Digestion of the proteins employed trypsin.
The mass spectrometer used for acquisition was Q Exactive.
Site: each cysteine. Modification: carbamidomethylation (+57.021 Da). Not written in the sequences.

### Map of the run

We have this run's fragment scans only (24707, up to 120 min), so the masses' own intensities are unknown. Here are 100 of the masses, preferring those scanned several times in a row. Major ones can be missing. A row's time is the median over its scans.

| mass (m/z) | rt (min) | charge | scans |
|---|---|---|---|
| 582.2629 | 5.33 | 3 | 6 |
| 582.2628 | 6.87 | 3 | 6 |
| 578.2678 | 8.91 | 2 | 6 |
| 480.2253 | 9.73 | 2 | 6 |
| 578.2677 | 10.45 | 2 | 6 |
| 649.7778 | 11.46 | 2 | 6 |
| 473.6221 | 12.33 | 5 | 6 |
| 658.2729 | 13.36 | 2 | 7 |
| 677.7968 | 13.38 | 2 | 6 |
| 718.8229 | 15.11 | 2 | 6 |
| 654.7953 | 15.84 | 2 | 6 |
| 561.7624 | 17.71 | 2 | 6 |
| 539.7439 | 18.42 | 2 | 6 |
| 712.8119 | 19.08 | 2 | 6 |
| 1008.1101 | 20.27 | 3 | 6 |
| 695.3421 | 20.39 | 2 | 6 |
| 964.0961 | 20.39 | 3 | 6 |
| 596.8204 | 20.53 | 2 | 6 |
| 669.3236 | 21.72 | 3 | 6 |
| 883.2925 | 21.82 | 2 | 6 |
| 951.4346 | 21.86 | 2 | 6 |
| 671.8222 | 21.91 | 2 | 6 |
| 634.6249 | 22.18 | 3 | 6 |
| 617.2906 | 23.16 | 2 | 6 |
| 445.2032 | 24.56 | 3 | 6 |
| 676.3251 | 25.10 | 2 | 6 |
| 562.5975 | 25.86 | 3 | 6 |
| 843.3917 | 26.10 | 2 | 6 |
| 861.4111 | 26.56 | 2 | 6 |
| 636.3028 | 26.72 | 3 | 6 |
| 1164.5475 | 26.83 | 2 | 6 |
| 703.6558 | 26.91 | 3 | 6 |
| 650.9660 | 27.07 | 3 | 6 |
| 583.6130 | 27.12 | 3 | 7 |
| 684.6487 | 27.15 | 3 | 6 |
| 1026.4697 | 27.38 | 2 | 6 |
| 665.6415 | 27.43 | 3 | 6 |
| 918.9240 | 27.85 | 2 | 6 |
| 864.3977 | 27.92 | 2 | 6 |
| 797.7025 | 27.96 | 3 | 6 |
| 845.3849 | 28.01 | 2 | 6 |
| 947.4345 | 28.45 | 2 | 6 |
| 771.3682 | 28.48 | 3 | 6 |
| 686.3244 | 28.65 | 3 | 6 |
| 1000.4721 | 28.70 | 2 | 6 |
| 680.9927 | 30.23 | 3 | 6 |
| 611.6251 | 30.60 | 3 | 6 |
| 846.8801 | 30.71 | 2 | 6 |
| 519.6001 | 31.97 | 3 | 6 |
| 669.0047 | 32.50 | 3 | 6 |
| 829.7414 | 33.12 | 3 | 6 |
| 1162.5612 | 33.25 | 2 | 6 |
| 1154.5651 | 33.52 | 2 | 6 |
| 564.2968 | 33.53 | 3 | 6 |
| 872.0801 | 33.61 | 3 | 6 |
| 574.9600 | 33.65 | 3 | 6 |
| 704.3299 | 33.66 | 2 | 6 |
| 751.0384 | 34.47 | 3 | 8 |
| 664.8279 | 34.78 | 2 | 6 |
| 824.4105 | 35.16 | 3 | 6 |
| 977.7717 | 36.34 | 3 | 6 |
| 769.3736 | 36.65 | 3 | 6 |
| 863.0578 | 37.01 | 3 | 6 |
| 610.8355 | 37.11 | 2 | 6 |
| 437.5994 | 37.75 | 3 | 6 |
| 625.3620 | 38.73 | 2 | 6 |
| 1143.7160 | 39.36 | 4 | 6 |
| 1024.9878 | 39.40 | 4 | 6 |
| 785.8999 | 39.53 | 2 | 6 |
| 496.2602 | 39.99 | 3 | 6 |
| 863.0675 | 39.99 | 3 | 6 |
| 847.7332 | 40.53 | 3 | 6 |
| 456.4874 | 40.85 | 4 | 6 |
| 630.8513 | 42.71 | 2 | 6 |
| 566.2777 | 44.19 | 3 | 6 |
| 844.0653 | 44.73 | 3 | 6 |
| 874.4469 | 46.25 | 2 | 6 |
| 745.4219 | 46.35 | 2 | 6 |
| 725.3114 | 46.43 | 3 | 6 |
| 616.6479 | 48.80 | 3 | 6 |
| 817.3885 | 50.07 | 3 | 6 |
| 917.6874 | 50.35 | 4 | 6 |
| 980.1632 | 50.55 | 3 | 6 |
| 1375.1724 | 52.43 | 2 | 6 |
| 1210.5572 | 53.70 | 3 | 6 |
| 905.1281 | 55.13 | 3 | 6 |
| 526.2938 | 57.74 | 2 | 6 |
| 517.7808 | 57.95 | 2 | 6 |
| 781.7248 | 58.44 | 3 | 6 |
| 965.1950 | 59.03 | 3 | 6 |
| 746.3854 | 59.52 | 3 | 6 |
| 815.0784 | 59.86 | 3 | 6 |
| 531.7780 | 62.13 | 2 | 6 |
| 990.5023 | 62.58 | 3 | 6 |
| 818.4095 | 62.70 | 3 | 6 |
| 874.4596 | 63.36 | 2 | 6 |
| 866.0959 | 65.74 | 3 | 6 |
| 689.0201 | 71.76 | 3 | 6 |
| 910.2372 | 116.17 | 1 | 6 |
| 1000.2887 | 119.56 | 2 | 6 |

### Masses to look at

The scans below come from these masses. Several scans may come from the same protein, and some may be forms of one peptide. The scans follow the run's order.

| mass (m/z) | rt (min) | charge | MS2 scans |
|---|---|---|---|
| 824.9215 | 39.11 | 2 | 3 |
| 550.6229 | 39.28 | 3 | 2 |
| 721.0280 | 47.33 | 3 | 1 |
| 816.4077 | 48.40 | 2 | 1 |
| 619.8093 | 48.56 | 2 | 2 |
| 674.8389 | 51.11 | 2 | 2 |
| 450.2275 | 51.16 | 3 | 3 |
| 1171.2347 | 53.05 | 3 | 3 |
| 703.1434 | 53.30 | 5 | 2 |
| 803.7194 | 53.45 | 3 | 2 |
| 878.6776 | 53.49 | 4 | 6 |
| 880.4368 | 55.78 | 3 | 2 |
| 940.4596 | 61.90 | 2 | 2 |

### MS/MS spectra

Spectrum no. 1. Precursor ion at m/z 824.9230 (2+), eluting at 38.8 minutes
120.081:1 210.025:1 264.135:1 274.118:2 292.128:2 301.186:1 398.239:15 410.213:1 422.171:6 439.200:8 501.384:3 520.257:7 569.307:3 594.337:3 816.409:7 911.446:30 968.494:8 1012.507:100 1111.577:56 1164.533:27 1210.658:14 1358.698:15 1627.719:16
Proposed sequence: QYFVVTGGVEGNPGPK, 0.99
Fragment annotation: y3 = 301.186 | y4 = 398.239 | y6 = 569.307 | y10 = 911.446 | y11 = 1012.507 | y12 = 1111.577 | y13 = 1210.658 | b2 = 292.128 | b3 = 439.200 | b2-H2O = 274.118 | b3-NH3 = 422.171 | b4-H2O = 520.257 | a2 = 264.135 | precursor-NH3²⁺ = 816.409 | imm F = 120.081

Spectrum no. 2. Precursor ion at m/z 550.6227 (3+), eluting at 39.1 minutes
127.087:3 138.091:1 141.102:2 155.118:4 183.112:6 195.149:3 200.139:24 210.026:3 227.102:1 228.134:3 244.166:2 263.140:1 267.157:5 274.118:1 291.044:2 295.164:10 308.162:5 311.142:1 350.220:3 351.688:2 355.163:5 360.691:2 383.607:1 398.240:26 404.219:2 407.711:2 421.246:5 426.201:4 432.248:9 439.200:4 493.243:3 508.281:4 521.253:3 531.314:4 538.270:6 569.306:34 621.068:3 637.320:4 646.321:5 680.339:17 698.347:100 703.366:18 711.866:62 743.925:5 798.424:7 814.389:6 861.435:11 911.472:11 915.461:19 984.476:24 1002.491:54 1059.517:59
Proposed sequence: QYFVVTGGVEGNPGPK selected as M+1, 0.85
Fragment annotation: y2 = 244.166 | y4 = 398.240 | y6 = 569.306 | y7 = 698.347 | y10 = 911.472 | y13³⁺ = 404.219 | b3 = 439.200 | b4 = 538.270 | y7-H2O = 680.339 | b2-H2O = 274.118

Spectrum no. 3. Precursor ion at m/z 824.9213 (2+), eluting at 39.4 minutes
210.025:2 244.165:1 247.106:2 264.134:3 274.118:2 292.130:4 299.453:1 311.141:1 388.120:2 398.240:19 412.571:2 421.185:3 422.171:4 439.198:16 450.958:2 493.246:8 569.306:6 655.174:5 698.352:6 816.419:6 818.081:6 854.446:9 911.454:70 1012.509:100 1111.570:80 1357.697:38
The same precursor as scan 1. Recurring here: that scan's b2, b3, y4, y6, y10, y11 and y12.
Proposed sequence: QYFVVTGGVEGNPGPK, 0.99
Fragment annotation: y2 = 244.165 | y4 = 398.240 | y6 = 569.306 | y7 = 698.352 | y9 = 854.446 | y10 = 911.454 | y11 = 1012.509 | y12 = 1111.570 | y14 = 1357.697 | b2 = 292.130 | b3 = 439.198 | b2-H2O = 274.118 | b3-H2O = 421.185 | b3-NH3 = 422.171 | a2 = 264.134 | precursor-NH3²⁺ = 816.419 | int. YF = 311.141

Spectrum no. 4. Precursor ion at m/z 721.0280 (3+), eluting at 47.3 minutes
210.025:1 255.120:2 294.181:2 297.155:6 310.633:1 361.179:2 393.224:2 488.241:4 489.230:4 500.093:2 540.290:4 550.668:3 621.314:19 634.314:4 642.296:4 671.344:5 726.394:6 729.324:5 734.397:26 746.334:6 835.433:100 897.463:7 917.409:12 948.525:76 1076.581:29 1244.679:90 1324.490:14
Proposed sequence: CSPPVTSSTPAQLTLNNFAR, 0.90
Fragment annotation: y3 = 393.224 | y5 = 621.314 | y6 = 734.397 | y7 = 835.433 | y8 = 948.525 | y9 = 1076.581 | y11 = 1244.679 | b6 = 642.296 | b7 = 729.324 | b9 = 917.409 | int. PPV = 294.181 | int. PAQ = 297.155

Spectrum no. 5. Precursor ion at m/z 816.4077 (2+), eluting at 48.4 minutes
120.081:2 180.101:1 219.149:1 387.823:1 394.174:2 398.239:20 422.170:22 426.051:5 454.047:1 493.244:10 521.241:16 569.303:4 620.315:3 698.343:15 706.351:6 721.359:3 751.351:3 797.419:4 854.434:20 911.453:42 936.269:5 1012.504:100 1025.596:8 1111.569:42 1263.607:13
Compared with scan 3, this peptide measures about 17.03 Da lighter. Shared peaks include that scan's y4, y6, y7, y9, y10, y11 and y12. Moved by the same mass: scan 3's b3 to 422.170.
Proposed sequence: (-17.03)-QYFVVTGGVEGNPGPK, 0.99
Fragment annotation: y4 = 398.239 | y6 = 569.303 | y7 = 698.343 | y8 = 797.419 | y9 = 854.434 | y10 = 911.453 | y11 = 1012.504 | y12 = 1111.569 | b3 = 422.170 | b4 = 521.241 | b5 = 620.315 | b6 = 721.359 | a3 = 394.174 | a4 = 493.244 | imm F = 120.081

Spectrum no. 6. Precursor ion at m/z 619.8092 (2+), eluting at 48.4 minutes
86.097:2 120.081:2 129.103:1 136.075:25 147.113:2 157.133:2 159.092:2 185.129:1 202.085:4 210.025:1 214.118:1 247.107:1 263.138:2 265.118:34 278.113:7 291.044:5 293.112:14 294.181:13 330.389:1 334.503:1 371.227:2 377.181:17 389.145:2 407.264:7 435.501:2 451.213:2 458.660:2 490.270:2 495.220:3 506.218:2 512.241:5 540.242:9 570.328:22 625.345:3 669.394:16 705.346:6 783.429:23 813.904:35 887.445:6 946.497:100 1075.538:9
Proposed sequence: YEYNVYIFK, 0.99
Fragment annotation: y1 = 147.113 | y2 = 294.181 | y3 = 407.264 | y4 = 570.328 | y5 = 669.394 | y6 = 783.429 | y7 = 946.497 | y8 = 1075.538 | b2 = 293.112 | y1-H2O = 129.103 | a2 = 265.118 | int. NV = 214.118 | int. VY = 263.138 | int. YN = 278.113 | int. YNV = 377.181 | int. YNVY = 540.242 | imm L/I = 86.097 | imm F = 120.081 | imm Y = 136.075

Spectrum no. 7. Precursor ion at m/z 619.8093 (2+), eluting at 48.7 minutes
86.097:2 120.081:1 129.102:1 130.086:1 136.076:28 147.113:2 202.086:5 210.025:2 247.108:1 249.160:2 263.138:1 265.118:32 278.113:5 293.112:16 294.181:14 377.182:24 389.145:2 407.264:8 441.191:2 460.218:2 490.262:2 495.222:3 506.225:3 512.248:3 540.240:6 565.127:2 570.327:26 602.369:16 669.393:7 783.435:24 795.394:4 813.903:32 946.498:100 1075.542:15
Same precursor as scan 6 and at about the same time. Shared peaks include scan 6's y1, y2, y3, y4, y5, y6, y7 and y8.
Proposed sequence: YEYNVYIFK, 0.99
Fragment annotation: y1 = 147.113 | y2 = 294.181 | y3 = 407.264 | y4 = 570.327 | y5 = 669.393 | y6 = 783.435 | y7 = 946.498 | y8 = 1075.542 | b2 = 293.112 | y1-H2O = 129.102 | y1-NH3 = 130.086 | a2 = 265.118 | int. VY = 263.138 | int. YN = 278.113 | int. YNV = 377.182 | int. NVYI = 490.262 | int. EYNV = 506.225 | int. YNVY = 540.240 | imm L/I = 86.097 | imm F = 120.081 | imm Y = 136.076

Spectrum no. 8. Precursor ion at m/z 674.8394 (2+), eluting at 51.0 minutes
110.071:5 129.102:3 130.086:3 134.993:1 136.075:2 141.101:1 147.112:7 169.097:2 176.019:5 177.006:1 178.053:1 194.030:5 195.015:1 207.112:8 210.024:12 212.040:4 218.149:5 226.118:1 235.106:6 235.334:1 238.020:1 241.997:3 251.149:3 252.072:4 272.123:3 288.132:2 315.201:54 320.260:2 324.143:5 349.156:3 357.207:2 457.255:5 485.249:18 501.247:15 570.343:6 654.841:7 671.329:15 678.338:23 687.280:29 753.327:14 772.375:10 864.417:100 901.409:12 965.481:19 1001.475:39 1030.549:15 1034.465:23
Proposed sequence: SFLHWTFDPAK, 0.99
Fragment annotation: y1 = 147.112 | y2 = 218.149 | y3 = 315.201 | y6 = 678.338 | y7 = 864.417 | y8 = 1001.475 | y8²⁺ = 501.247 | b2 = 235.106 | b4 = 485.249 | b5 = 671.329 | b6 = 772.375 | b8 = 1034.465 | y1-H2O = 129.102 | y1-NH3 = 130.086 | a2 = 207.112 | a4 = 457.255 | int. PA-CO = 141.101 | int. PA = 169.097 | int. LH = 251.149 | int. WT = 288.132 | int. HW = 324.143 | imm H = 110.071

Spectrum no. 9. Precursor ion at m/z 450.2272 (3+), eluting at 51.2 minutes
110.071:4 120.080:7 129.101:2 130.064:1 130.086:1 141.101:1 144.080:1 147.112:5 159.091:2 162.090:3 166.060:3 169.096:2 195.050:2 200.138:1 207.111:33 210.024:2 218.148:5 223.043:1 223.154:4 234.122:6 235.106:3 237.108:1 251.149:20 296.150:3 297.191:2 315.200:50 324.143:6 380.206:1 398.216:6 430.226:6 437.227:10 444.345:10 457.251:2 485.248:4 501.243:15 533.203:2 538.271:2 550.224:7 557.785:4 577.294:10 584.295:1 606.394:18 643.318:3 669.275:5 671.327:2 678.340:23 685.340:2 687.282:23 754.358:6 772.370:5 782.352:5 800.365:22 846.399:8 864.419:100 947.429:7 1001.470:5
Same neutral mass as scan 8, at another charge and at about the same time. Recurring here: that scan's b6, y1, y2, y3, y6, y7, y8 and y8²⁺.
Proposed sequence: SFLHWTFDPAK, 0.99
Fragment annotation: y1 = 147.112 | y2 = 218.148 | y3 = 315.200 | y4 = 430.226 | y5 = 577.294 | y6 = 678.340 | y7 = 864.419 | y8 = 1001.470 | y8²⁺ = 501.243 | y9²⁺ = 557.785 | b2 = 235.106 | b4 = 485.248 | b5 = 671.327 | b6 = 772.370 | y1-H2O = 129.101 | y1-NH3 = 130.086 | y2-H2O = 200.138 | y3-H2O = 297.191 | b4-H2O²⁺ = 234.122 | b6-H2O = 754.358 | a2 = 207.111 | a4 = 457.251 | int. PA-CO = 141.101 | int. PA = 169.096 | int. LH-CO = 223.154 | int. LH = 251.149 | int. HW-CO = 296.150 | int. HW = 324.143 | int. FLH = 398.216 | int. LHW = 437.227 | int. LHWT = 538.271 | int. WTFD = 550.224 | int. FLHW = 584.295 | imm H = 110.071 | imm F = 120.080 | imm W = 159.091

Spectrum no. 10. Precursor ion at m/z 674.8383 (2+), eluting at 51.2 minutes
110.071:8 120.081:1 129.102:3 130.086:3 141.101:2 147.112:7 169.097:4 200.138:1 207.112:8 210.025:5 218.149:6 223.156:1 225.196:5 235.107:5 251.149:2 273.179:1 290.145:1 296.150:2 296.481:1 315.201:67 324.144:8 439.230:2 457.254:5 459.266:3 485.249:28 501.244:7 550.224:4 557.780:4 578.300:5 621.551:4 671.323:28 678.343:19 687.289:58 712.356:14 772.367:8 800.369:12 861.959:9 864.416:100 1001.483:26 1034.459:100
The same precursor as scan 8 and at about the same time. Recurring here: scan 8's b8, y1, y2, y3, y6, y7, y8 and y8²⁺.
Proposed sequence: SFLHWTFDPAK, 0.99
Fragment annotation: y1 = 147.112 | y2 = 218.149 | y3 = 315.201 | y6 = 678.343 | y7 = 864.416 | y8 = 1001.483 | y8²⁺ = 501.244 | y9²⁺ = 557.780 | b2 = 235.107 | b4 = 485.249 | b5 = 671.323 | b6 = 772.367 | b8 = 1034.459 | y1-H2O = 129.102 | y1-NH3 = 130.086 | y2-H2O = 200.138 | a2 = 207.112 | a4 = 457.254 | int. PA-CO = 141.101 | int. PA = 169.097 | int. LH-CO = 223.156 | int. LH = 251.149 | int. HW-CO = 296.150 | int. HW = 324.144 | int. WTFD = 550.224 | imm H = 110.071 | imm F = 120.081

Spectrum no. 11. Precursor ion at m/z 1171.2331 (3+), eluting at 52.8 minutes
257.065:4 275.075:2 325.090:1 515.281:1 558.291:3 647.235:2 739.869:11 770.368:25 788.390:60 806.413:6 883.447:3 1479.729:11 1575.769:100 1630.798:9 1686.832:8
Proposed sequence: KYPWTCTDIEGITSGVQPPPCQLLPDQGPEK, 0.60
Fragment annotation: y5 = 558.291 | y7 = 770.368 | y8 = 883.447 | y13²⁺ = 739.869 | y14 = 1575.769 | y14²⁺ = 788.390 | y15-NH3 = 1686.832

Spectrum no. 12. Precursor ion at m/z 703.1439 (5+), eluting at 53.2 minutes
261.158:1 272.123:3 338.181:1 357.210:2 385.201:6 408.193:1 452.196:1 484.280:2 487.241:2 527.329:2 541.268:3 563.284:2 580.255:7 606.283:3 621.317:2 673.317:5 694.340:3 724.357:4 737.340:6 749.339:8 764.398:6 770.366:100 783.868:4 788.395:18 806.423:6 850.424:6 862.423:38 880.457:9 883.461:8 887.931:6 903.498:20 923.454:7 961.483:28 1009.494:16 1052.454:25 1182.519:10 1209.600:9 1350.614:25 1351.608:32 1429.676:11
Proposed sequence: KYPWTCTDIEGITSGVQPPPCQLLPDQGPEK, 0.60
Fragment annotation: y6 = 673.317 | y7 = 770.366 | y8 = 883.461 | y14²⁺ = 788.395 | b8 = 1052.454 | b11 = 1351.608 | y5-NH3 = 541.268 | int. PPPC = 452.196 | int. PPPCQ = 580.255

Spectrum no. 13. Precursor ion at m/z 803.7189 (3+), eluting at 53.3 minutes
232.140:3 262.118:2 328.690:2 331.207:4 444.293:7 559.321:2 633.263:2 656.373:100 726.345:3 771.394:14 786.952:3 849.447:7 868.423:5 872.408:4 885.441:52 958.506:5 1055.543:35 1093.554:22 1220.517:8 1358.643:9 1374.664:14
Proposed sequence: FNYGPAGQSIGFDGLNDPDIVGR, 0.90
Fragment annotation: y2 = 232.140 | y3 = 331.207 | y4 = 444.293 | y5 = 559.321 | y6 = 656.373 | y6²⁺ = 328.690 | y7 = 771.394 | y8 = 885.441 | y10 = 1055.543 | y13 = 1374.664 | b2 = 262.118 | y8-NH3 = 868.423 | b6-NH3 = 633.263

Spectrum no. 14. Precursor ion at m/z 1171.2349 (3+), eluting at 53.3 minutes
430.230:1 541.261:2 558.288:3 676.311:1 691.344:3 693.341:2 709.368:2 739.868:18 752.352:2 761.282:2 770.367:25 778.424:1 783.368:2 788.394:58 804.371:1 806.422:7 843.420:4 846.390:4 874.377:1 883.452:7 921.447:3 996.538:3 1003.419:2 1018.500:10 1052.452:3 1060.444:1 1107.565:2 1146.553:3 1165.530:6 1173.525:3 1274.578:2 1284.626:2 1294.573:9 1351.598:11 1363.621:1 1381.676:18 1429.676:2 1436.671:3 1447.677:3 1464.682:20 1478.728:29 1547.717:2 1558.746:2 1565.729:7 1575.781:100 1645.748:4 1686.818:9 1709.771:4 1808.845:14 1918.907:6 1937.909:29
Proposed sequence: KYPWTCTDIEGITSGVQPPPCQLLPDQGPEK, 0.99
Fragment annotation: y4 = 430.230 | y5 = 558.288 | y7 = 770.367 | y8 = 883.452 | y9 = 996.538 | y11 = 1284.626 | y12 = 1381.676 | y12²⁺ = 691.344 | y13 = 1478.728 | y13²⁺ = 739.868 | y14 = 1575.781 | y14²⁺ = 788.394 | b8 = 1052.452 | b9 = 1165.530 | b10 = 1294.573 | b11 = 1351.598 | b12 = 1464.682 | b13 = 1565.729 | b13²⁺ = 783.368 | b15 = 1709.771 | b16 = 1808.845 | y5-NH3 = 541.261 | y7-H2O = 752.352 | y10-NH3 = 1107.565 | y14-NH3 = 1558.746 | y15-NH3 = 1686.818 | y15-H2O²⁺ = 843.420 | b13-H2O = 1547.717 | b15-H2O²⁺ = 846.390 | b17-H2O = 1918.907 | int. PPPCQL = 693.341 | int. PPCQLL = 709.368

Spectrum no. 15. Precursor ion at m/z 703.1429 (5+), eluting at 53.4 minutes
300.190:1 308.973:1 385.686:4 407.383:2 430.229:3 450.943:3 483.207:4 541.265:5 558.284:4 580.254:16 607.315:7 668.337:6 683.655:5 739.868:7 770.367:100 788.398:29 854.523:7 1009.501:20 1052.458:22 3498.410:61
The same neutral mass as scan 14, in a different charge state and at about the same time. The peaks in common include that scan's b8, y4, y5, y7, y13²⁺ and y14²⁺.
Proposed sequence: KYPWTCTDIEGITSGVQPPPCQLLPDQGPEK, 0.60
Fragment annotation: y4 = 430.229 | y5 = 558.284 | y7 = 770.367 | y7²⁺ = 385.686 | y13²⁺ = 739.868 | y14²⁺ = 788.398 | b8 = 1052.458 | y5-NH3 = 541.265 | int. PPPCQ = 580.254

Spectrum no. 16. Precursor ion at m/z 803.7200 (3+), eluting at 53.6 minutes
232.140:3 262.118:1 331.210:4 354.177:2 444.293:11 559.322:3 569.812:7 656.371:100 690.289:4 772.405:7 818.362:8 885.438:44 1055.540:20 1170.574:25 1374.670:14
Same precursor as scan 13 and at about the same time. The peaks in common include that scan's y2, y3, y4, y5, y6, y8, y10 and y13.
Proposed sequence: FNYGPAGQSIGFDGLNDPDIVGR, 0.90
Fragment annotation: y2 = 232.140 | y3 = 331.210 | y4 = 444.293 | y5 = 559.322 | y6 = 656.371 | y8 = 885.438 | y10 = 1055.540 | y11 = 1170.574 | y13 = 1374.670 | b2 = 262.118 | b7-NH3 = 690.289 | int. PAGQ = 354.177

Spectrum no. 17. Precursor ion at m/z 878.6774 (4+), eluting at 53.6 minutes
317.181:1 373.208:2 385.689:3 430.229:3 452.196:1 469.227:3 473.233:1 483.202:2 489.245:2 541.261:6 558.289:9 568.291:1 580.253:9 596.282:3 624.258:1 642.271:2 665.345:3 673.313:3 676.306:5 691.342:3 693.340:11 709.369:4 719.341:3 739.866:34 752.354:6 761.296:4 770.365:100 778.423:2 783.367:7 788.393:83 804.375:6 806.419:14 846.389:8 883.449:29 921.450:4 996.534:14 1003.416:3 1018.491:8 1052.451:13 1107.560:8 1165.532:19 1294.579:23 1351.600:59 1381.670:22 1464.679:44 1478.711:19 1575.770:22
Same neutral mass as scan 14, at another charge and at about the same time. Shared peaks include scan 14's y7, y8, y9, y12, y12²⁺, y13²⁺, y14 and y14²⁺.
Proposed sequence: KYPWTCTDIEGITSGVQPPPCQLLPDQGPEK, 0.99
Fragment annotation: y3 = 373.208 | y4 = 430.229 | y5 = 558.289 | y6 = 673.313 | y7 = 770.365 | y7²⁺ = 385.689 | y8 = 883.449 | y9 = 996.534 | y12 = 1381.670 | y12²⁺ = 691.342 | y13²⁺ = 739.866 | y14 = 1575.770 | y14²⁺ = 788.393 | b8 = 1052.451 | b9 = 1165.532 | b10 = 1294.579 | b11 = 1351.600 | b11²⁺ = 676.306 | b12 = 1464.679 | b13²⁺ = 783.367 | y5-NH3 = 541.261 | y7-H2O = 752.354 | y10-NH3 = 1107.560 | b15-H2O²⁺ = 846.389 | int. PPPC = 452.196 | int. PPCQ = 483.202 | int. PPPCQ = 580.253 | int. PPCQL = 596.282 | int. PDQGPE = 624.258 | int. PPPCQL = 693.340 | int. PPCQLL = 709.369

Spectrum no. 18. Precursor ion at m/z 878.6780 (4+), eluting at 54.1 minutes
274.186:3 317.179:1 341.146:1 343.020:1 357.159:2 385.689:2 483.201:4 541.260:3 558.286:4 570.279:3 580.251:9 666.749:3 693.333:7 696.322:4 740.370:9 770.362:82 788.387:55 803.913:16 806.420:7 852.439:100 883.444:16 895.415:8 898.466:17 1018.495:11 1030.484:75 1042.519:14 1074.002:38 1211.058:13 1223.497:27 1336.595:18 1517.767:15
The same neutral mass as scan 14, at another charge. The peaks in common include that scan's y5, y7, y8 and y14²⁺.
Proposed sequence: KYPWTCTDIEGITSGVQPPPCQLLPDQGPEK, 0.60
Fragment annotation: y5 = 558.286 | y7 = 770.362 | y7²⁺ = 385.689 | y8 = 883.444 | y14²⁺ = 788.387 | y15²⁺ = 852.439 | y5-NH3 = 541.260 | int. PDQ = 341.146 | int. PPCQ = 483.201 | int. PPPCQ = 580.251 | int. PPPCQL = 693.333

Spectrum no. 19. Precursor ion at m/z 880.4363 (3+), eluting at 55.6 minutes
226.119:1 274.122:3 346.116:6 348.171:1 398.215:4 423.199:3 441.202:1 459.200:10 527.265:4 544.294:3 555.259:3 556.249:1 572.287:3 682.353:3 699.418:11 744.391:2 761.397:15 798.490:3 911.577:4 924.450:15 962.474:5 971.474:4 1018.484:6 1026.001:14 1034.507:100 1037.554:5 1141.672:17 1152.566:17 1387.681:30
Proposed sequence: LCGQIPQGGTLQSFDIYSYLHNK, 0.90
Fragment annotation: y3 = 398.215 | y6 = 761.397 | y7 = 924.450 | y8 = 1037.554 | y9 = 1152.566 | y18²⁺ = 1034.507 | b2 = 274.122 | b4 = 459.200 | b5 = 572.287 | y18-NH3²⁺ = 1026.001 | b5-NH3 = 555.259 | a5 = 544.294 | int. PQ = 226.119 | int. CGQ = 346.116

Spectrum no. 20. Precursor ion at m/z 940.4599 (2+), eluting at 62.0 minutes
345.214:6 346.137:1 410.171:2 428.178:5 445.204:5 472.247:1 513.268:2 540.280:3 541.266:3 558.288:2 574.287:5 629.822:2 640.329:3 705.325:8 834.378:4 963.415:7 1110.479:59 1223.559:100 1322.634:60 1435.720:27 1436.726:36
Proposed sequence: SSGNVLVLFEEMGGDPTK, 0.99
Fragment annotation: y3 = 345.214 | y6 = 574.287 | y7 = 705.325 | y8 = 834.378 | y9 = 963.415 | y10 = 1110.479 | y11 = 1223.559 | y12 = 1322.634 | y13 = 1435.720 | b4 = 346.137 | b5 = 445.204 | b6 = 558.288 | b5-NH3 = 428.178 | b6-H2O = 540.280 | b6-NH3 = 541.266 | b7-NH3 = 640.329 | y13 13C = 1436.726

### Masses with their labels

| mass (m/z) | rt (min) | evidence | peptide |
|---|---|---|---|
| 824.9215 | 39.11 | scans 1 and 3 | QYFVVTGGVEGNPGPK |
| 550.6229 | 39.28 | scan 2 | QYFVVTGGVEGNPGPK selected as M+1 |
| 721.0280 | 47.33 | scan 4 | CSPPVTSSTPAQLTLNNFAR |
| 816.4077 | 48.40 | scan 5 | (-17.03)-QYFVVTGGVEGNPGPK |
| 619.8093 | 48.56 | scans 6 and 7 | YEYNVYIFK |
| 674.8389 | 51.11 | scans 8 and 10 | SFLHWTFDPAK |
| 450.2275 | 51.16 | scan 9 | SFLHWTFDPAK |
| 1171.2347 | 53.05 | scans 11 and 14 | KYPWTCTDIEGITSGVQPPPCQLLPDQGPEK |
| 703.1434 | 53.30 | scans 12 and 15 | KYPWTCTDIEGITSGVQPPPCQLLPDQGPEK (uncertain) |
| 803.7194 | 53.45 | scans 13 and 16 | FNYGPAGQSIGFDGLNDPDIVGR |
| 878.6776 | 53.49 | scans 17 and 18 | KYPWTCTDIEGITSGVQPPPCQLLPDQGPEK |
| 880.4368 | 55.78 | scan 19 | LCGQIPQGGTLQSFDIYSYLHNK |
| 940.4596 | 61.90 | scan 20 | SSGNVLVLFEEMGGDPTK |